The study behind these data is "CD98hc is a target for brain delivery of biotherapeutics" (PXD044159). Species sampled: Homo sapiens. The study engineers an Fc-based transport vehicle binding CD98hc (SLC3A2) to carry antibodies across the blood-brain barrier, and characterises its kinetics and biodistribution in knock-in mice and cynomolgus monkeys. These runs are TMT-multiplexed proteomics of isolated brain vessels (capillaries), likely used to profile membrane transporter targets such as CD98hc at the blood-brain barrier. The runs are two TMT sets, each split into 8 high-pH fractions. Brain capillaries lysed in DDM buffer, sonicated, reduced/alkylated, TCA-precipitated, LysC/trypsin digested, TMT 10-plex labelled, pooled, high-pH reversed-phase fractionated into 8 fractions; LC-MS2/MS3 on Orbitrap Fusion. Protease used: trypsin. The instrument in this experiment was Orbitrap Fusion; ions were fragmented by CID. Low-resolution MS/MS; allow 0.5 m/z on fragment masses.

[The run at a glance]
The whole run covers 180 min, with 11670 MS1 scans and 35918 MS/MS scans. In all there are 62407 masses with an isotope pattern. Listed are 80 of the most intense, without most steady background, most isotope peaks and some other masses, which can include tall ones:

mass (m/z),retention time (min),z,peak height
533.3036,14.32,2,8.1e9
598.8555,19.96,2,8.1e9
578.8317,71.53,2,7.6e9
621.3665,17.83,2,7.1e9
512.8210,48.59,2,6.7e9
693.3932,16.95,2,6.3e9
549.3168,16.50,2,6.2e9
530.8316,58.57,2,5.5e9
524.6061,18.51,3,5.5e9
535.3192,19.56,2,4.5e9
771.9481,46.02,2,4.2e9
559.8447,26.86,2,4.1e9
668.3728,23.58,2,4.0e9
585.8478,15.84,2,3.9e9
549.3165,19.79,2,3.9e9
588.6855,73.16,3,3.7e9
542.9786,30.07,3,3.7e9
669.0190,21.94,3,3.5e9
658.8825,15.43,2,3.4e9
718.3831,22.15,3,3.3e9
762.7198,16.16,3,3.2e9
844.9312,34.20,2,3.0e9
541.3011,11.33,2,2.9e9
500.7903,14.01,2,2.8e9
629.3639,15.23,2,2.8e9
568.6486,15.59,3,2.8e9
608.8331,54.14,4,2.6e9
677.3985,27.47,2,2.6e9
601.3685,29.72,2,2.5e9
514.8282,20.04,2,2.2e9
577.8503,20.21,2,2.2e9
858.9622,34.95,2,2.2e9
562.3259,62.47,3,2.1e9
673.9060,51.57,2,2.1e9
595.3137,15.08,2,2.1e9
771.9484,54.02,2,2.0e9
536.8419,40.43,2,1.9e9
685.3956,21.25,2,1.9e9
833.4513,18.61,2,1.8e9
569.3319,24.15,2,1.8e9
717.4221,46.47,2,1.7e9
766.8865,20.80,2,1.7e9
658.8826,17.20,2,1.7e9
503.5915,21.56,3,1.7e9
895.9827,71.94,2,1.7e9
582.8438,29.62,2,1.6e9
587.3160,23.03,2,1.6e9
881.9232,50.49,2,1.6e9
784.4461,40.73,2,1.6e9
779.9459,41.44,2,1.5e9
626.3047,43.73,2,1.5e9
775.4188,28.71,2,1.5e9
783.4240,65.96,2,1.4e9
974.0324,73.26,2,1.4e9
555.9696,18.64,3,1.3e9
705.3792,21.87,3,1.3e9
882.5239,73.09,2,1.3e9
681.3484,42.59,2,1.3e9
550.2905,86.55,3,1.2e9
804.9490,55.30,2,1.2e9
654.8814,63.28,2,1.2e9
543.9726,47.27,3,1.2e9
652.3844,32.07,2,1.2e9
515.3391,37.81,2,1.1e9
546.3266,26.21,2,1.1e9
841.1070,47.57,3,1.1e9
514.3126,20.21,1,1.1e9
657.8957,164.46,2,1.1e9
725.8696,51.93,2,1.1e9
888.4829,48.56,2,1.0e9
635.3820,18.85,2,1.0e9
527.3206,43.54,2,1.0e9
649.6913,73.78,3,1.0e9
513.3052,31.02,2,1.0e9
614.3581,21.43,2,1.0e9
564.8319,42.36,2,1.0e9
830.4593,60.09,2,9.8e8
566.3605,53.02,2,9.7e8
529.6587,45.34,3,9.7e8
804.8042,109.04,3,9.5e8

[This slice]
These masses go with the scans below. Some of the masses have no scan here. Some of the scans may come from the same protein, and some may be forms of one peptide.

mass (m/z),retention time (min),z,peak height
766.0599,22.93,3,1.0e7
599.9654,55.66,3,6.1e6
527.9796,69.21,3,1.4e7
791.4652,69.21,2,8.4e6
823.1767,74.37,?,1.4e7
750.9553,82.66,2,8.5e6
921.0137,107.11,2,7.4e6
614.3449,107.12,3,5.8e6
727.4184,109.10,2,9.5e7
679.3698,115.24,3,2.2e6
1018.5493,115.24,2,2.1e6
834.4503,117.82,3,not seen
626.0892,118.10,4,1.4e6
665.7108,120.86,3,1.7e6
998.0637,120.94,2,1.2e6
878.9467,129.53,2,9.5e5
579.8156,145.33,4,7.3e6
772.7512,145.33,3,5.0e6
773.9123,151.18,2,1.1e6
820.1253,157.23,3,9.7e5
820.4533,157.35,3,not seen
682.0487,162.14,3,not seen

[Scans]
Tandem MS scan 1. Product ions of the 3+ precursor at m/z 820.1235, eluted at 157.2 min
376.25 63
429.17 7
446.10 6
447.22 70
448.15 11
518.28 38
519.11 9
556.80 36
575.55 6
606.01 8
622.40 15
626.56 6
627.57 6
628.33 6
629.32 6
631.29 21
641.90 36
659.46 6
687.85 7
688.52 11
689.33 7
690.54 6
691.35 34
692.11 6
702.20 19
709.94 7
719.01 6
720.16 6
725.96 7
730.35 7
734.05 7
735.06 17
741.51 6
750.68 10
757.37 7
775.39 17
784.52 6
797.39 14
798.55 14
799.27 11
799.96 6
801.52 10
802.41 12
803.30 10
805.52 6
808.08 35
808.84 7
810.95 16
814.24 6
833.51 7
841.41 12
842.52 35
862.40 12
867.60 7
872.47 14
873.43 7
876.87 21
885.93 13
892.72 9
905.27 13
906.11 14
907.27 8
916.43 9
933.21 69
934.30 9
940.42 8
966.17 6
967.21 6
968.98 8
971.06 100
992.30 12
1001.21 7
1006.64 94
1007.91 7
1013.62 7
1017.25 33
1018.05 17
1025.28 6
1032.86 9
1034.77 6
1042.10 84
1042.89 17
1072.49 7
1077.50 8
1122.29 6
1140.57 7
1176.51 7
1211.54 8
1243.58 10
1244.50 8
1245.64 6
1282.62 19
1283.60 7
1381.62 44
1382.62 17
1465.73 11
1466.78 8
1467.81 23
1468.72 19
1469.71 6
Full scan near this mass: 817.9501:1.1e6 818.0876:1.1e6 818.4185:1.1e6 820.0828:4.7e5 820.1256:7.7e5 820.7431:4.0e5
Peak annotations:
* 376.25 = y1
* 447.22 = y2
* 518.28 = y3
* 631.29 = y4
* 688.52 = y5
* 775.39 = y6
* 862.40 = y7
* 1077.50 = y9
* 841.41 = b6
* 940.42 = b7
* 1140.57 = b9
* 1211.54 = b10
* 1282.62 = b11
* 641.90 = b11^2
* 1381.62 = b12
* 691.35 = b12^2
* 735.06 = b13^2
* 799.27 = b14^2
* 842.52 = b15^2
* 885.93 = b16^2
* 971.06 = b18^2
* 1006.64 = b19^2
* 1042.10 = b20^2
* 757.37 = y6-H2O
* 876.87 = b16-H2O^2
* 448.15 = y2 isotope
* 519.11 = y3 isotope
* 1283.60 = b11 isotope
* 1382.62 = b12 isotope
Proposed peptide: [TMT6plex]-SQGPLEVAEAAVSQSSGLAAK[TMT6plex] (99%)
Source protein: Core histone macro-H2A.2 (MACROH2A2, Q9P0M6)

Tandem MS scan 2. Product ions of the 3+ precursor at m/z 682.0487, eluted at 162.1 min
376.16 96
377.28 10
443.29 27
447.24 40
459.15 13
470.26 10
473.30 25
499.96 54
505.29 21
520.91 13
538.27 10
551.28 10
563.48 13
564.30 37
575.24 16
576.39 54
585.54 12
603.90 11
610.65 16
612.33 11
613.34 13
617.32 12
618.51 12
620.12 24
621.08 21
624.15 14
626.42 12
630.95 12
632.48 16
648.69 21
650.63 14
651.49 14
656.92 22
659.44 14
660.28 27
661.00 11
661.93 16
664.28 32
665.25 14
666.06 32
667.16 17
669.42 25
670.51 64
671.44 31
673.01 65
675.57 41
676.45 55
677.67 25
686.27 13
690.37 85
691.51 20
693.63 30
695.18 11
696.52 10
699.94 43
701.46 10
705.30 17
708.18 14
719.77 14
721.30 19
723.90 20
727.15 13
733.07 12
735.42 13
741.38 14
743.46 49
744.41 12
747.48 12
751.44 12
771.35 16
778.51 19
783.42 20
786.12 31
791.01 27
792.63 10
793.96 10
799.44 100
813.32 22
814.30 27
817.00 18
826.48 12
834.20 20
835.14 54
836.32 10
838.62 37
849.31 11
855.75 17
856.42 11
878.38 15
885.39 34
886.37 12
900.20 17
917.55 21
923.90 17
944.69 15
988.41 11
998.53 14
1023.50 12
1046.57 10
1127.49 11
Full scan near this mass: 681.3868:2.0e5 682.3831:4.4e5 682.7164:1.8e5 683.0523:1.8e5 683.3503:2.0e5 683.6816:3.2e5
Peak annotations:
* 376.16 = y1
* 447.24 = y2
* 576.39 = y3
* 690.37 = y4
* 917.55 = y6
* 1046.57 = y7
* 651.49 = y10^2
* 743.46 = b5
* 814.30 = b6
* 885.39 = b7
* 443.29 = b7^2
* 998.53 = b8
* 499.96 = b8^2
* 1127.49 = b9
* 564.30 = b9^2
* 799.44 = b13^2
* 835.14 = b14^2
* 377.28 = y1 isotope
* 691.51 = y4 isotope
* 744.41 = b5 isotope
* 886.37 = b7 isotope
Proposed peptide: [TMT6plex]-AEALEAAIENLNEAK[TMT6plex] (98%)
Source protein: Anaphase-promoting complex subunit 5 (ANAPC5, Q9UJX4)

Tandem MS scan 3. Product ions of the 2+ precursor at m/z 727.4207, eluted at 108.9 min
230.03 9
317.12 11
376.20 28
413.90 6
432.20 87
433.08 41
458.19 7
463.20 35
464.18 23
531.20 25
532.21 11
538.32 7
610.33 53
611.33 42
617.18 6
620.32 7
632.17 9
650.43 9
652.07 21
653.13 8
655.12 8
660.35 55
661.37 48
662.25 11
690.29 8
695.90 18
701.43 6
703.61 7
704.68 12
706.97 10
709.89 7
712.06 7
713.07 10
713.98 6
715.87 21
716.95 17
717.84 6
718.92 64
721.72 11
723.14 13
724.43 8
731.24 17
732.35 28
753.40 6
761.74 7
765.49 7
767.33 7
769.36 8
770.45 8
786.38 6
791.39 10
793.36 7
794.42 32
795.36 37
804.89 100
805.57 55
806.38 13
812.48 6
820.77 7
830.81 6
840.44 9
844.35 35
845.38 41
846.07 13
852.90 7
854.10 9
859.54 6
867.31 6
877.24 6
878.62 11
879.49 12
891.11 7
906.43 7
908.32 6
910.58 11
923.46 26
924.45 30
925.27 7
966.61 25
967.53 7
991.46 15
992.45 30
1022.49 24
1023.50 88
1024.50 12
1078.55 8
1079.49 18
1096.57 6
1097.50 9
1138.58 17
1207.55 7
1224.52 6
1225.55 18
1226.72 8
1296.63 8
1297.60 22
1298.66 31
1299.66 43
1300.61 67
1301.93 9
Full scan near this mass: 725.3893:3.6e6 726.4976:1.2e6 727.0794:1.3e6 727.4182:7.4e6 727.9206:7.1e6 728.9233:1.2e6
Peak annotations:
* 376.20 = y1
* 463.20 = y2
* 610.33 = y3
* 794.42 = y5
* 923.46 = y6
* 1022.49 = y7
* 317.12 = b1
* 432.20 = b2
* 531.20 = b3
* 660.35 = b4
* 731.24 = b5
* 844.35 = b6
* 991.46 = b7
* 1078.55 = b8
* 906.43 = y6-NH3
* 532.21 = b3 isotope
Proposed peptide: [TMT6plex]-SDVEAIFSK[TMT6plex] (99%)
Source protein: Heterogeneous nuclear ribonucleoproteins C1/C2 (HNRNPC, P07910) (or a close relative)

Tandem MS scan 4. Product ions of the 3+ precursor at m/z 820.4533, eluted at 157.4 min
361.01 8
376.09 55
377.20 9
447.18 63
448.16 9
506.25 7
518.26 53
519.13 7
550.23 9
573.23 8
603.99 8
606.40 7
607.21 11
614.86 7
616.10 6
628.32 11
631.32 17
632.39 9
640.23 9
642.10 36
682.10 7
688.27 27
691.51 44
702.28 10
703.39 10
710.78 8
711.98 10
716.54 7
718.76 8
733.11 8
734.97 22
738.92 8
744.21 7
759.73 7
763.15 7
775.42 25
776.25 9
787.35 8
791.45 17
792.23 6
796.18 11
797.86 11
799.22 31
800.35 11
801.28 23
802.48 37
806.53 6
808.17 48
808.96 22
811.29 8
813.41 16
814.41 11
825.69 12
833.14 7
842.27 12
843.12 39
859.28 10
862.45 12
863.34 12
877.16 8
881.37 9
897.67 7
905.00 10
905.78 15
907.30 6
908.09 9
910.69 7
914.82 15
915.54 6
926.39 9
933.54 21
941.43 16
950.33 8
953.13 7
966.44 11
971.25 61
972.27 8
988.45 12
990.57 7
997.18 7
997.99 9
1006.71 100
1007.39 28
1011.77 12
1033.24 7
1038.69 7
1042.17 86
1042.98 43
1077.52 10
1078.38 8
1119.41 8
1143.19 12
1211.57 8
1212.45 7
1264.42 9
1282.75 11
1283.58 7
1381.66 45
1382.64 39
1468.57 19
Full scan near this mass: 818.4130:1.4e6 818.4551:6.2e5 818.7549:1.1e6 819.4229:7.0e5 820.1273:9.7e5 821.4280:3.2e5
Peak annotations:
* 376.09 = y1
* 447.18 = y2
* 518.26 = y3
* 631.32 = y4
* 688.27 = y5
* 775.42 = y6
* 862.45 = y7
* 990.57 = y8
* 1077.52 = y9
* 759.73 = y14^2
* 1007.39 = y19^2
* 1211.57 = b10
* 606.40 = b10^2
* 642.10 = b11^2
* 1381.66 = b12
* 691.51 = b12^2
* 1468.57 = b13
* 734.97 = b13^2
* 799.22 = b14^2
* 842.27 = b15^2
* 914.82 = b17^2
* 971.25 = b18^2
* 1006.71 = b19^2
* 1042.17 = b20^2
* 813.41 = a6
* 377.20 = y1 isotope
* 448.16 = y2 isotope
* 519.13 = y3 isotope
* 632.39 = y4 isotope
* 776.25 = y6 isotope
* 1078.38 = y9 isotope
* 1212.45 = b10 isotope
* 1382.64 = b12 isotope
Proposed peptide: [TMT6plex]-SQGPLEVAEAAVSQSSGLAAK[TMT6plex] isolated at M+1 (80%); else [TMT6plex]-SQ[Deamidated]GPLEVAEAAVSQSSGLAAK[TMT6plex] (5%)
A deamidated peptide is hard to tell from a heavier isotope of the unmodified one.
Source protein: Core histone macro-H2A.2 (MACROH2A2, Q9P0M6)

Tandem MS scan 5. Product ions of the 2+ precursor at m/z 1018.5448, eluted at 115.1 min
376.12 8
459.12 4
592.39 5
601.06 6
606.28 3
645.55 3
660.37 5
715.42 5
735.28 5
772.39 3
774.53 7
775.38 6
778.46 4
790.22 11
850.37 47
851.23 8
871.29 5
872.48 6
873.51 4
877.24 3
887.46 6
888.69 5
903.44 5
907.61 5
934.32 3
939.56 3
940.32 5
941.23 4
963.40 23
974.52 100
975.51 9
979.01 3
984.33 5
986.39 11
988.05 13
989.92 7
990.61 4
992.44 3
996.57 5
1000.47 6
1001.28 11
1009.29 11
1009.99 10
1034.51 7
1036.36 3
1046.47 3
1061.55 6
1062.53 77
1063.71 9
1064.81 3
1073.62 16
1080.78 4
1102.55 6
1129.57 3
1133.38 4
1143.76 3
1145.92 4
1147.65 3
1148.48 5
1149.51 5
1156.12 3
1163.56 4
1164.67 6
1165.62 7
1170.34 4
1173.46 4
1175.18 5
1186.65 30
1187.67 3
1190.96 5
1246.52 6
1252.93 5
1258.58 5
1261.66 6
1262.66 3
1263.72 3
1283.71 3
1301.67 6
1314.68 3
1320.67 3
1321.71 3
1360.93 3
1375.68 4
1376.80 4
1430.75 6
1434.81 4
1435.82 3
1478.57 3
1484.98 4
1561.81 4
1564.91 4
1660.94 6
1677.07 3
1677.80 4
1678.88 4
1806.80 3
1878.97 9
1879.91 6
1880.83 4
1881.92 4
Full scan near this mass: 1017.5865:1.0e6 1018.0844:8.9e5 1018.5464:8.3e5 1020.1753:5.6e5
Peak annotations:
* 376.12 = y1
* 592.39 = y3
* 790.22 = y5
* 974.52 = y7
* 1073.62 = y8
* 1186.65 = y9
* 1301.67 = y10
* 1430.75 = y11
* 459.12 = b2
* 606.28 = b3
* 735.28 = b4
* 850.37 = b5
* 963.40 = b6
* 1062.53 = b7
* 1246.52 = b9
* 1660.94 = b13
* 772.39 = y5-H2O
* 1283.71 = y10-H2O
* 1009.29 = p-H2O^2
* 851.23 = b5 isotope
* 975.51 = y7 isotope
* 1063.71 = b7 isotope
* 1187.67 = y9 isotope
Proposed peptide: [TMT6plex]-TQFEDLVPSPTSEK[TMT6plex] (90%)
Source protein: Dystrobrevin alpha (DTNA, Q9Y4J8)

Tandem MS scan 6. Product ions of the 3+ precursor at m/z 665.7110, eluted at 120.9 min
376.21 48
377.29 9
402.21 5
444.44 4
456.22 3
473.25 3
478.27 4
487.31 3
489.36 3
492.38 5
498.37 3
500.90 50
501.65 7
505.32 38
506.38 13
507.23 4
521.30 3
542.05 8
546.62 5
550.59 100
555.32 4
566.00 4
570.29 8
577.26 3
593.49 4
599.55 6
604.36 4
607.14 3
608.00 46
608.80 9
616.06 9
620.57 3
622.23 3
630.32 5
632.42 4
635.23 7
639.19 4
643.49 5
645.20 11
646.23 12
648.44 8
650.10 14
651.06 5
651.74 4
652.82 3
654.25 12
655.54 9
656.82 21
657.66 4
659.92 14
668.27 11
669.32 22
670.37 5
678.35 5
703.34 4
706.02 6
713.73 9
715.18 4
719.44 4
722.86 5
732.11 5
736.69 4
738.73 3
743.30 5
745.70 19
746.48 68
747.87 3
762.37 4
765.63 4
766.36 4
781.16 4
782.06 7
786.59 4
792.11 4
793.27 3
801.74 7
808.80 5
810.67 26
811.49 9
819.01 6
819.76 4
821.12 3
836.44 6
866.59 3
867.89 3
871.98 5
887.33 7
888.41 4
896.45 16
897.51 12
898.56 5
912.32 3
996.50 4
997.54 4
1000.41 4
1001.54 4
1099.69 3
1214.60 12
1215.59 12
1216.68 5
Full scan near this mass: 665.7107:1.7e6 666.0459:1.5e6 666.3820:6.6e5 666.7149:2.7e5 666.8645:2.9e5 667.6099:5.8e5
Peak annotations:
* 376.21 = y1
* 505.32 = y2
* 668.27 = y3
* 896.45 = y5
* 402.21 = b2
* 645.20 = b5
* 887.33 = b7
* 500.90 = b8^2
* 550.59 = b9^2
* 1214.60 = b10
* 608.00 = b10^2
* 810.67 = b13^2
* 655.54 = b11-H2O^2
* 745.70 = b12^2 or y11-NH3^2
* 659.92 = p-H2O^3
* 377.29 = y1 isotope
* 506.38 = y2 isotope
* 888.41 = b7 isotope
* 1215.59 = b10 isotope
Proposed peptide: [TMT6plex]-TASGVNQLVDIYEK[TMT6plex] (99%)
Source protein: Voltage-dependent calcium channel subunit alpha-2/delta-1 (CACNA2D1, P54289)

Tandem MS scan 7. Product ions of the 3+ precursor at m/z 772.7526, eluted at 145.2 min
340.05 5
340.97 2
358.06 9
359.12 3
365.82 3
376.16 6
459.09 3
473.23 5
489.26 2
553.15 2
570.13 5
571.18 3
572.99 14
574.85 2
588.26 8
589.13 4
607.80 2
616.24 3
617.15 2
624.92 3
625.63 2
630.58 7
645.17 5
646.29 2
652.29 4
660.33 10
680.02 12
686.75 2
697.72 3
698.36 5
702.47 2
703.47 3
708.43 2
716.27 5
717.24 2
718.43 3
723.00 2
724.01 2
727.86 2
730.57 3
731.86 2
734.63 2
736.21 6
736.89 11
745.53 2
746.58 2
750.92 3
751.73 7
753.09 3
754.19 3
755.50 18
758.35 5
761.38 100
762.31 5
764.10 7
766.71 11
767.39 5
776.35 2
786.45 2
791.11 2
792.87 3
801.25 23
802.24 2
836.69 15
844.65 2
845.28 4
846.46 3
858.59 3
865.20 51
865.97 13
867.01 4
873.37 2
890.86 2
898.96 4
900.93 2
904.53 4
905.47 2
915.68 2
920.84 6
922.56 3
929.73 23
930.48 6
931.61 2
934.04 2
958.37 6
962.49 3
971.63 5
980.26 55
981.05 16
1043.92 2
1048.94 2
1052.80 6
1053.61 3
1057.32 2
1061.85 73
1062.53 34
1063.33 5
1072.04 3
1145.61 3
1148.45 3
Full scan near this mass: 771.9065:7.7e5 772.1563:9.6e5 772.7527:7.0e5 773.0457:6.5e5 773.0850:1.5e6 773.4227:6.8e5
Peak annotations:
* 376.16 = y1
* 572.99 = y8^2
* 801.25 = y12^2
* 836.69 = y13^2
* 865.20 = y14^2
* 929.73 = y15^2
* 980.26 = y16^2
* 1061.85 = y17^2
* 358.06 = b3
* 459.09 = b4
* 588.26 = b5
* 645.17 = b6
* 716.27 = b7
* 845.28 = b8
* 958.37 = b9
* 1057.32 = b10
* 340.05 = b3-H2O
* 570.13 = b5-H2O
* 680.02 = y10^2 or b13^2
* 766.71 = p-H2O^3
* 359.12 = b3 isotope
* 589.13 = b5 isotope
* 646.29 = b6 isotope
* 717.24 = b7 isotope
Proposed peptide: GHYTEGAELVDSVLDVVRK[TMT6plex] (99%)
Source protein: Tubulin beta-4B chain (TUBB4B, P68371) (or a close relative)

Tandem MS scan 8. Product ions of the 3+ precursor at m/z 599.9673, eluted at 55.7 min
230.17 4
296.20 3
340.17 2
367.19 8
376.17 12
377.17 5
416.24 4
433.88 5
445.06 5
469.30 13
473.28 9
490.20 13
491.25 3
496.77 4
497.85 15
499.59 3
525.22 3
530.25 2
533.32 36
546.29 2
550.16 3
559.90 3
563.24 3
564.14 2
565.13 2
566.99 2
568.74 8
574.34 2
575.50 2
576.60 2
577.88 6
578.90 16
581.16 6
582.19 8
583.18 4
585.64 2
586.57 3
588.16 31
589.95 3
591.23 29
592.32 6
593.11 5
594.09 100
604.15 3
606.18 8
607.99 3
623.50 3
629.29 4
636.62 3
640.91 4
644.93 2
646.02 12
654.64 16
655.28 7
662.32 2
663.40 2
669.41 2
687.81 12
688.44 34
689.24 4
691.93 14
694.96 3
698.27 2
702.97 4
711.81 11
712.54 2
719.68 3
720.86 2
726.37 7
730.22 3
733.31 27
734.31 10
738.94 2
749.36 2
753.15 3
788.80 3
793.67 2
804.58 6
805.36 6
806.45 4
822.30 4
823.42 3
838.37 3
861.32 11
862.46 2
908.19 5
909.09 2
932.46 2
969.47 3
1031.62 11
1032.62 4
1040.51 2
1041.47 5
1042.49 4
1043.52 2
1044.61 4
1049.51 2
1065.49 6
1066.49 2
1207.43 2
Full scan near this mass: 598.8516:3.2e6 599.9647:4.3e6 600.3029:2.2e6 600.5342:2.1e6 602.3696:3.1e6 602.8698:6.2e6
Peak annotations:
* 376.17 = y1
* 490.20 = y2
* 591.23 = y3
* 662.32 = y4
* 749.36 = y5
* 730.22 = b6
* 1049.51 = b9
* 1207.43 = b11
* 654.64 = b12^2
* 473.28 = y2-NH3
* 646.02 = b12-H2O^2
* 606.18 = y9-NH3^2 or y9-H2O^2
* 711.81 = b13^2 or y11-H2O^2
* 594.09 = p-H2O^3
* 491.25 = y2 isotope
* 592.32 = y3 isotope
Proposed peptide: GHYVLC[Carbamidomethyl]DFGSATNK[TMT6plex] (99%)
Source protein: AP2-associated protein kinase 1 (AAK1, Q2M2I8)

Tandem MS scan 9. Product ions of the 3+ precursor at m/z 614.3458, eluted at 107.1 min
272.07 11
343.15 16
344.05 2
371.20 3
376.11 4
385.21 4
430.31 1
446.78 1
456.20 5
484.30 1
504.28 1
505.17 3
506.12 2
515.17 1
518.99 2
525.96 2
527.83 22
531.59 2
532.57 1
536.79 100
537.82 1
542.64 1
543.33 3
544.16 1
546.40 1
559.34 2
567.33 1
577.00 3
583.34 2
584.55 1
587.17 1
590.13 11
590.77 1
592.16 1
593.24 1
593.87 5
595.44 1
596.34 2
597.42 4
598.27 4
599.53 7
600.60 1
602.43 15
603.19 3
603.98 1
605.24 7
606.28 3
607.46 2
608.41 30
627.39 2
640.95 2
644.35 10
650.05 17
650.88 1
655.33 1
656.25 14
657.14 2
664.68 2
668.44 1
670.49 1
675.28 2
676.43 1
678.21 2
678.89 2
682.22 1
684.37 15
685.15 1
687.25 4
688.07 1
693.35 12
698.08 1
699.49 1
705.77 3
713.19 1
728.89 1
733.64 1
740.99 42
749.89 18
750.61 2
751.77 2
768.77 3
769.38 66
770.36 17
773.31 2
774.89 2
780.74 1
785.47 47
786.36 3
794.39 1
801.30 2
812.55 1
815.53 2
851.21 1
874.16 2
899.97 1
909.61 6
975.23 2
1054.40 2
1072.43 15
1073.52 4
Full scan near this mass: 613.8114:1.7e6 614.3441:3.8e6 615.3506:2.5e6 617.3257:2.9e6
Peak annotations:
* 272.07 = y2
* 456.20 = y4
* 543.33 = y5
* 644.35 = y6
* 773.31 = y7
* 1072.43 = y10
* 536.79 = y10^2
* 559.34 = b3
* 656.25 = b4
* 769.38 = b5
* 650.05 = b10^2
* 693.35 = b11^2
* 785.47 = b13^2
* 527.83 = y10-H2O^2
* 684.37 = b11-H2O^2
* 343.15 = y3 or b1
* 740.99 = b12-H2O^2 or y14-H2O^2
* 749.89 = y14^2 or b12^2
* 608.41 = p-H2O^3
* 544.16 = y5 isotope
* 657.14 = b4 isotope
* 770.36 = b5 isotope
* 1073.52 = y10 isotope
Proposed peptide: [TMT6plex]-LTDPIPTTETSIAPR (99%)
Source protein: AP2-associated protein kinase 1 (AAK1, Q2M2I8)

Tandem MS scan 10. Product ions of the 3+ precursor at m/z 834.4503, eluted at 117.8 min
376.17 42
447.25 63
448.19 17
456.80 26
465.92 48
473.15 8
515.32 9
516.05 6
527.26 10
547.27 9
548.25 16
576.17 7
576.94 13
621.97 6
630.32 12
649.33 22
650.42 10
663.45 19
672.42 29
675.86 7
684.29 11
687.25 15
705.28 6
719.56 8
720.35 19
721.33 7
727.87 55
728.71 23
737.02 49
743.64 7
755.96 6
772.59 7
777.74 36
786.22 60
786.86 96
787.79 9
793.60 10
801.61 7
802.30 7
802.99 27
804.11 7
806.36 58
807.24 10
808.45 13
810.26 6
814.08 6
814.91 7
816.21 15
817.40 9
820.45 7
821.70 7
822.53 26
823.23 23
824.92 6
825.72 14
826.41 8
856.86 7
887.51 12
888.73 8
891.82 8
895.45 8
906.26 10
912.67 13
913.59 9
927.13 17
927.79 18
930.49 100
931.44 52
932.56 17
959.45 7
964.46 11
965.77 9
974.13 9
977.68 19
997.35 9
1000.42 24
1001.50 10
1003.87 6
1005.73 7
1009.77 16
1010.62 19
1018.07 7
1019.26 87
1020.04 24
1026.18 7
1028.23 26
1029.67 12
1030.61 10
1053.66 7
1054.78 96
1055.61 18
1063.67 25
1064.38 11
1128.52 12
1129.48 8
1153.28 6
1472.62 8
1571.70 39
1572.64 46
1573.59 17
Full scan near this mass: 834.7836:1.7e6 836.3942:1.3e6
Peak annotations:
* 376.17 = y1
* 447.25 = y2
* 548.25 = y3
* 649.33 = y4
* 720.35 = y5
* 930.49 = y7
* 465.92 = y7^2
* 1029.67 = y8
* 515.32 = y8^2
* 630.32 = y10^2
* 687.25 = y11^2
* 808.45 = y13^2
* 547.27 = b3
* 1000.42 = b7
* 1128.52 = b8
* 672.42 = b10^2
* 1472.62 = b11
* 737.02 = b11^2
* 1571.70 = b12
* 786.86 = b12^2
* 927.13 = b15^2
* 1028.23 = b17^2
* 1063.67 = b18^2
* 663.45 = b10-H2O^2
* 727.87 = b11-H2O^2
* 1019.26 = b17-H2O^2
* 1054.78 = b18-H2O^2
* 448.19 = y2 isotope
* 650.42 = y4 isotope
* 721.33 = y5 isotope
* 931.44 = y7 isotope
* 1001.50 = b7 isotope
* 1030.61 = y8 isotope
* 1129.48 = b8 isotope
* 1572.64 = b12 isotope
Proposed peptide: [TMT6plex]-AMDPQDLQNTEVPIATTAK[TMT6plex] (99%)
Source protein: Rab3 GTPase-activating protein non-catalytic subunit (RAB3GAP2, Q9H2M9)

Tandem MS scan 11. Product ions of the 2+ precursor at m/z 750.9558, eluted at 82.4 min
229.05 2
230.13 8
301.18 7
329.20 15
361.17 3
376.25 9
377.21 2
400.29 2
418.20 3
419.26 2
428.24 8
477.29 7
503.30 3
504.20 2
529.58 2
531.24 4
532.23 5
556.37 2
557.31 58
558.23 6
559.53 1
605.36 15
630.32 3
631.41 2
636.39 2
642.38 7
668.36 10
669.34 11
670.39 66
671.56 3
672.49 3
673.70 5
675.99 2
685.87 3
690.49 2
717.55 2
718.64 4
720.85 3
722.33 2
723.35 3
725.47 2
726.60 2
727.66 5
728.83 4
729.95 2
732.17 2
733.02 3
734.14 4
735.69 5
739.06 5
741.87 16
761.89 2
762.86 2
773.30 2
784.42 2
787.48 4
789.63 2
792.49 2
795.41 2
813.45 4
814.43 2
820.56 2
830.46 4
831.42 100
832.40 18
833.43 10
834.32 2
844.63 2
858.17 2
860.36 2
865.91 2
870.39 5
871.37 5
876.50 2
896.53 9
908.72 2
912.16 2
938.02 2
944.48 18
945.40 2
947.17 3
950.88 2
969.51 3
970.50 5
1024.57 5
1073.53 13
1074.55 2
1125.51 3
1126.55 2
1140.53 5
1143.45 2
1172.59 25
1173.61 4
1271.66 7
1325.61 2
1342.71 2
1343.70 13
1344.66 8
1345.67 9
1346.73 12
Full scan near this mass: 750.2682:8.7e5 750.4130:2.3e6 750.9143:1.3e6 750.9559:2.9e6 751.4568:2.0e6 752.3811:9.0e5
Peak annotations:
* 376.25 = y1
* 477.29 = y2
* 605.36 = y4
* 831.42 = y6
* 944.48 = y7
* 1073.53 = y8
* 1172.59 = y9
* 329.20 = b1
* 428.24 = b2
* 557.31 = b3
* 670.39 = b4
* 896.53 = b6
* 1024.57 = b8
* 1125.51 = b9
* 531.24 = y3-NH3
* 813.45 = y6-H2O
* 301.18 = a1
* 400.29 = a2
* 642.38 = a4
* 741.87 = p-H2O^2
* 377.21 = y1 isotope
* 558.23 = b3 isotope
* 671.56 = b4 isotope
* 832.40 = y6 isotope
* 945.40 = y7 isotope
* 1074.55 = y8 isotope
* 1126.55 = b9 isotope
* 1173.61 = y9 isotope
Proposed peptide: [TMT6plex]-VVEIPEGATK[TMT6plex] (99%)
Source protein: Thrombospondin type-1 domain-containing protein 4 (THSD4, Q6ZMP0)

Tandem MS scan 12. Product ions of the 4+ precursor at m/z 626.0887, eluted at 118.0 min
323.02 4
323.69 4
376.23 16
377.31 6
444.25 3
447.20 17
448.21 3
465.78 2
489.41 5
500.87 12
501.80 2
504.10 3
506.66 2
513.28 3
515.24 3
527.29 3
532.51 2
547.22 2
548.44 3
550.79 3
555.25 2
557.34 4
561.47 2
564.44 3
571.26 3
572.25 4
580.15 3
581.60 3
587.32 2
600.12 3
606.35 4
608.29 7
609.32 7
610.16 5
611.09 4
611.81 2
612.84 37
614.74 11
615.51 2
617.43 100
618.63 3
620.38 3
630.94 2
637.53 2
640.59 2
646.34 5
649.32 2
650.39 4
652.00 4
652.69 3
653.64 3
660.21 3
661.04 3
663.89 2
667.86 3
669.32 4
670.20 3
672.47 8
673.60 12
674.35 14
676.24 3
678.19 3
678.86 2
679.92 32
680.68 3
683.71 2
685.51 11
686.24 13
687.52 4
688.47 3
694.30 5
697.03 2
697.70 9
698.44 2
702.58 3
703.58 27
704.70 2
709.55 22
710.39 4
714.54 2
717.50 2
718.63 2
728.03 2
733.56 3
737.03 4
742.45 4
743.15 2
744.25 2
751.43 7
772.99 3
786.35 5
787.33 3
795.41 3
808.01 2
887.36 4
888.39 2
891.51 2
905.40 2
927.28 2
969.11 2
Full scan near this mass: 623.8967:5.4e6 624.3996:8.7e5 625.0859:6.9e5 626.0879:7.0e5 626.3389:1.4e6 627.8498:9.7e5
The same neutral mass as scan 10, at another charge and at about the same time. The peaks in common include that scan's b3, b10^2, y1, y2, y3 and y4.
Peak annotations:
* 376.23 = y1
* 447.20 = y2
* 548.44 = y3
* 649.32 = y4
* 547.22 = b3
* 887.36 = b6
* 500.87 = b7^2
* 672.47 = b10^2
* 612.84 = b9-H2O^2
* 377.31 = y1 isotope
* 448.21 = y2 isotope
* 888.39 = b6 isotope
Proposed peptide: [TMT6plex]-AMDPQDLQNTEVPIATTAK[TMT6plex] (90%)
Source protein: Rab3 GTPase-activating protein non-catalytic subunit (RAB3GAP2, Q9H2M9)

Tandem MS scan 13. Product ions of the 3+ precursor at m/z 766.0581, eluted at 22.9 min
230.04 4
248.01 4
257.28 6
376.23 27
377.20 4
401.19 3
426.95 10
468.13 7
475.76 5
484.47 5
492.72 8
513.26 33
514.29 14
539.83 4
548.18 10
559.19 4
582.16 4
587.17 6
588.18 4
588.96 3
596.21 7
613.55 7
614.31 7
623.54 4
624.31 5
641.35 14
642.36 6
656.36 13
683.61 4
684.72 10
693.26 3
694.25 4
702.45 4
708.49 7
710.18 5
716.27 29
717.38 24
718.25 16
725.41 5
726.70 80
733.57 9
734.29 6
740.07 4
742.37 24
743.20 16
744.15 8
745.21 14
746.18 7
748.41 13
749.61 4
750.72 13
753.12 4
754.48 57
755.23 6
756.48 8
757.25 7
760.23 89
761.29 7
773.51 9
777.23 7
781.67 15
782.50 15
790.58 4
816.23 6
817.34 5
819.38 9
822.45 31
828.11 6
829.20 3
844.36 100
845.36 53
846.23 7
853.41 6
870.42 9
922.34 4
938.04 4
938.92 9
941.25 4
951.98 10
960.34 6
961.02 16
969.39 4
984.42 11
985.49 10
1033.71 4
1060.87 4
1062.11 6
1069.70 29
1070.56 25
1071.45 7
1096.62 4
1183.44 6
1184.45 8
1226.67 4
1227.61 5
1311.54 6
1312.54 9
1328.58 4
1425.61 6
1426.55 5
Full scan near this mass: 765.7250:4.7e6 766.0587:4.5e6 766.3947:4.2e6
Peak annotations:
* 376.23 = y1
* 513.26 = y2
* 641.35 = y3
* 742.37 = y4
* 870.42 = y5
* 984.42 = y6
* 492.72 = y6^2
* 1226.67 = y8
* 726.70 = y10^2
* 790.58 = y11^2
* 401.19 = b2
* 587.17 = b3
* 716.27 = b4
* 844.36 = b5
* 1183.44 = b8
* 1311.54 = b9
* 656.36 = b9^2
* 1425.61 = b10
* 624.31 = y3-NH3
* 853.41 = y5-NH3
* 938.92 = y13-H2O^2
* 559.19 = a3
* 819.38 = b12-H2O^2 or b12-NH3^2
* 377.20 = y1 isotope
* 514.29 = y2 isotope
* 642.36 = y3 isotope
* 845.36 = b5 isotope
* 1426.55 = b10 isotope
Proposed peptide: [TMT6plex]-GNWEQPQNQNQTQHK[TMT6plex] isolated at M+1 (85%)
Source protein: Ubiquitin-associated protein 2-like (UBAP2L, Q14157)

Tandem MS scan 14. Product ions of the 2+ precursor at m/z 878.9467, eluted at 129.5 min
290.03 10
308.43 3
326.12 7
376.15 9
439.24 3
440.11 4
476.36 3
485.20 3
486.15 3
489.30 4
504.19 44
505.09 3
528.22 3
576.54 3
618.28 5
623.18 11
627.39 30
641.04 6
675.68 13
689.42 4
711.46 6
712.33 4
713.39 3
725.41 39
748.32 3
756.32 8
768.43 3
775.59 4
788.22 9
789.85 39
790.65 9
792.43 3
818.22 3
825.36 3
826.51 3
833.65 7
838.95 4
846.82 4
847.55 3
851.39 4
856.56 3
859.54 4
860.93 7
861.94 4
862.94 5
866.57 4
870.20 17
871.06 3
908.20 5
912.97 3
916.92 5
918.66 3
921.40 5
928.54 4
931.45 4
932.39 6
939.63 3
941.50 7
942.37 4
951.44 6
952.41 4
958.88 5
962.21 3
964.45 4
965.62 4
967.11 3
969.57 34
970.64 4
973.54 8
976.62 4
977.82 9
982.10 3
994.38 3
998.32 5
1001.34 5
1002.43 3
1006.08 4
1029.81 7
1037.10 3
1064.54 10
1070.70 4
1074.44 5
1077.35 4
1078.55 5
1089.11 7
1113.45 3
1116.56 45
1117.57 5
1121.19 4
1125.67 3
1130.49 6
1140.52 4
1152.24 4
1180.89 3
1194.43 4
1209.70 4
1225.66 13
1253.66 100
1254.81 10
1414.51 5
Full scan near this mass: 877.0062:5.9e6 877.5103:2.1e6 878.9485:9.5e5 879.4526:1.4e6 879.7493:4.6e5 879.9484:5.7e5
Peak annotations:
* 504.19 = y4
* 788.22 = y6
* 1001.34 = y8
* 1130.49 = y9
* 1414.51 = y12
* 528.22 = b3
* 627.39 = b4
* 756.32 = b5
* 969.57 = b7
* 1116.56 = b8
* 1253.66 = b9
* 725.41 = b11^2
* 789.85 = b12^2
* 290.03 = y2-H2O
* 623.18 = y5-H2O
* 1113.45 = y9-NH3
* 951.44 = b7-H2O
* 941.50 = a7
* 1225.66 = a9
* 870.20 = p-H2O^2
* 505.09 = y4 isotope
* 970.64 = b7 isotope
* 1002.43 = y8 isotope
* 1117.57 = b8 isotope
* 1254.81 = b9 isotope
Proposed peptide: [TMT6plex]-LANVENVFHPVEC[Carbamidomethyl] (99%)
Source protein: Dystrobrevin alpha (DTNA, Q9Y4J8)

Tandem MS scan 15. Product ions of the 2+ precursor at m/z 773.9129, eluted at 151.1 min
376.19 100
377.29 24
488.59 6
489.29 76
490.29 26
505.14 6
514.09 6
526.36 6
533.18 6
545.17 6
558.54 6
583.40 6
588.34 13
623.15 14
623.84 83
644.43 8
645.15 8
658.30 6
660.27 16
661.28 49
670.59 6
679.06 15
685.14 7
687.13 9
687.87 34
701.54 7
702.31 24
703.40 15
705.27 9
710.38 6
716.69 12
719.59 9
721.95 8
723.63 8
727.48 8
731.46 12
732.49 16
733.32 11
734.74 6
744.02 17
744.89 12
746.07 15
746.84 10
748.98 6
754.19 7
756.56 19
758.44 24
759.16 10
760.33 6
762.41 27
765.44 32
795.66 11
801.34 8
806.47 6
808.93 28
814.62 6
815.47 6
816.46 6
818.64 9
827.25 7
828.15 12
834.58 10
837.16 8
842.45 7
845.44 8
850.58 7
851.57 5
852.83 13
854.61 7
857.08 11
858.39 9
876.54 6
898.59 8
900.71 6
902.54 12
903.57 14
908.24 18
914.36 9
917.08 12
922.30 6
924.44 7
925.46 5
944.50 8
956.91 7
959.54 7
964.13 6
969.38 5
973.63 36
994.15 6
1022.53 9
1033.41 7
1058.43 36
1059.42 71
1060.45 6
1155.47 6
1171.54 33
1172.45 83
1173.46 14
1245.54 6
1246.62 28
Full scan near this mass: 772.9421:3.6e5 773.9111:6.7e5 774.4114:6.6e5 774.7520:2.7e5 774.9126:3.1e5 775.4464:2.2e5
Peak annotations:
* 376.19 = y1
* 489.29 = y2
* 588.34 = y3
* 702.31 = y4
* 815.47 = y5
* 902.54 = y6
* 623.84 = y9^2
* 687.87 = y10^2
* 514.09 = b4
* 645.15 = b5
* 845.44 = b7
* 1058.43 = b9
* 1171.54 = b10
* 827.25 = b7-H2O
* 377.29 = y1 isotope
* 490.29 = y2 isotope
Proposed peptide: [Acetyl]-MQPDMSLNVIK[TMT6plex] (99%)
Source protein: Receptor-interacting serine/threonine-protein kinase 1 (RIPK1, Q13546)

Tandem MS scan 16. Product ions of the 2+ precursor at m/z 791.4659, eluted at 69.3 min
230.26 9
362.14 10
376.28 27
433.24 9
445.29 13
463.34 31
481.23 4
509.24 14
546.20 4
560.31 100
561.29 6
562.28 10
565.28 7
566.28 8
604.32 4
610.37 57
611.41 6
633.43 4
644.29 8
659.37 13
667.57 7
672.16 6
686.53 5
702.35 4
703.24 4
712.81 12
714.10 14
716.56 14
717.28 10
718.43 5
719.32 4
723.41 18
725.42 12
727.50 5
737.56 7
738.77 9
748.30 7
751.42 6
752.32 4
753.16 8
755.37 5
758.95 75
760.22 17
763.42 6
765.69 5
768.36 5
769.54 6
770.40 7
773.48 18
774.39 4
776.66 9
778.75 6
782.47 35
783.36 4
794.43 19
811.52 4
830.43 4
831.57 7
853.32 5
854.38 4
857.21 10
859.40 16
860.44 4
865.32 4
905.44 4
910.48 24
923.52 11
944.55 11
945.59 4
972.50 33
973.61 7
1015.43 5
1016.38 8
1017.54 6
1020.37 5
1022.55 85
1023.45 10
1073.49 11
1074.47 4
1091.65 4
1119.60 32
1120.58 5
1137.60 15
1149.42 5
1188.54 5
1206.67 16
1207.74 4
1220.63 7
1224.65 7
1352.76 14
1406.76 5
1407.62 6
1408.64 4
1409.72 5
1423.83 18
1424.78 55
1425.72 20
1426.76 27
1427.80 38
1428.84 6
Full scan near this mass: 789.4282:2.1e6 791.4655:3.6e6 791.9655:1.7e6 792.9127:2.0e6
Compared with scan 3, the neutral mass is about 128.09 Da heavier. Shared peaks include scan 3's y1, y2, y3, y5, y6 and y7. Moved by the same mass: scan 3's b1 to 445.29 (b2 here), b2 to 560.31 (b3 here), b3 to 659.37 (b4 here), b5 to 859.40 (b6 here), b6 to 972.50 (b7 here).
Peak annotations:
* 376.28 = y1
* 463.34 = y2
* 610.37 = y3
* 723.41 = y4
* 794.43 = y5
* 923.52 = y6
* 1022.55 = y7
* 1137.60 = y8
* 1224.65 = y9
* 445.29 = b2
* 560.31 = b3
* 659.37 = b4
* 859.40 = b6
* 972.50 = b7
* 1119.60 = b8
* 1206.67 = b9
* 905.44 = y6-H2O
* 770.40 = b5-H2O
* 1188.54 = b9-H2O
* 944.55 = a7
* 782.47 = p-H2O^2
* 561.29 = b3 isotope
* 611.41 = y3 isotope
* 860.44 = b6 isotope
* 973.61 = b7 isotope
* 1023.45 = y7 isotope
* 1207.74 = b9 isotope
Proposed peptide: K[TMT6plex]SDVEAIFSK[TMT6plex] (99%)
Source protein: Heterogeneous nuclear ribonucleoproteins C1/C2 (HNRNPC, P07910) (or a close relative)

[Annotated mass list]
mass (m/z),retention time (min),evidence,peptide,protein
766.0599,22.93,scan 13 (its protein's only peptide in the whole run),[TMT6plex]-GNWEQPQNQNQTQHK[TMT6plex] isolated at M+1,UBAP2L (rests on one peptide)
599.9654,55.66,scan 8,GHYVLC[Carbamidomethyl]DFGSATNK[TMT6plex],AAK1
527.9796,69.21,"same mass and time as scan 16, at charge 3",K[TMT6plex]SDVEAIFSK[TMT6plex],HNRNPC (or a close relative)
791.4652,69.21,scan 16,K[TMT6plex]SDVEAIFSK[TMT6plex],HNRNPC (or a close relative)
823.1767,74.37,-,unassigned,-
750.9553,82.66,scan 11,[TMT6plex]-VVEIPEGATK[TMT6plex],THSD4
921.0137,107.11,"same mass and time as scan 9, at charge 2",[TMT6plex]-LTDPIPTTETSIAPR,AAK1
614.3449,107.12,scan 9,[TMT6plex]-LTDPIPTTETSIAPR,AAK1
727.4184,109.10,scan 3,[TMT6plex]-SDVEAIFSK[TMT6plex],HNRNPC (or a close relative)
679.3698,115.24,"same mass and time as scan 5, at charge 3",[TMT6plex]-TQFEDLVPSPTSEK[TMT6plex],DTNA
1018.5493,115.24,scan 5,[TMT6plex]-TQFEDLVPSPTSEK[TMT6plex],DTNA
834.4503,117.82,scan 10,[TMT6plex]-AMDPQDLQNTEVPIATTAK[TMT6plex],RAB3GAP2
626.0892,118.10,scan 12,[TMT6plex]-AMDPQDLQNTEVPIATTAK[TMT6plex],RAB3GAP2
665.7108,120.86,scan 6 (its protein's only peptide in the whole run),[TMT6plex]-TASGVNQLVDIYEK[TMT6plex],CACNA2D1 (rests on one peptide)
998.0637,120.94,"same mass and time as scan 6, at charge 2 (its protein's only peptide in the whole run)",[TMT6plex]-TASGVNQLVDIYEK[TMT6plex],CACNA2D1 (rests on one peptide)
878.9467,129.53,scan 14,[TMT6plex]-LANVENVFHPVEC[Carbamidomethyl],DTNA
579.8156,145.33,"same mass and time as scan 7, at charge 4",GHYTEGAELVDSVLDVVRK[TMT6plex],TUBB4B (or a close relative)
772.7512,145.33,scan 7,GHYTEGAELVDSVLDVVRK[TMT6plex],TUBB4B (or a close relative)
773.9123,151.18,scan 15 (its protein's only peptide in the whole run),[Acetyl]-MQPDMSLNVIK[TMT6plex],RIPK1 (rests on one peptide)
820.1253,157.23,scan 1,[TMT6plex]-SQGPLEVAEAAVSQSSGLAAK[TMT6plex],MACROH2A2
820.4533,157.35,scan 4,[TMT6plex]-SQGPLEVAEAAVSQSSGLAAK[TMT6plex] isolated at M+1 (uncertain),MACROH2A2
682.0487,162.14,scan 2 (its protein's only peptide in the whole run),[TMT6plex]-AEALEAAIENLNEAK[TMT6plex],ANAPC5 (rests on one peptide)

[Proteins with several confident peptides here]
- Scans 3 and 16: 2 peptides of Heterogeneous nuclear ribonucleoproteins C1/C2 (HNRNPC, P07910). These scans cover residues 30-39 of its 306 residues. Each could also come from a close relative.
- Scans 5 and 14: 2 peptides of Dystrobrevin alpha (DTNA, Q9Y4J8). These scans cover residues 231-243 and 654-667 of its 743 residues.
- Scans 8 and 9: 2 peptides of AP2-associated protein kinase 1 (AAK1, Q2M2I8). These scans cover residues 188-201 and 353-367 of its 961 residues.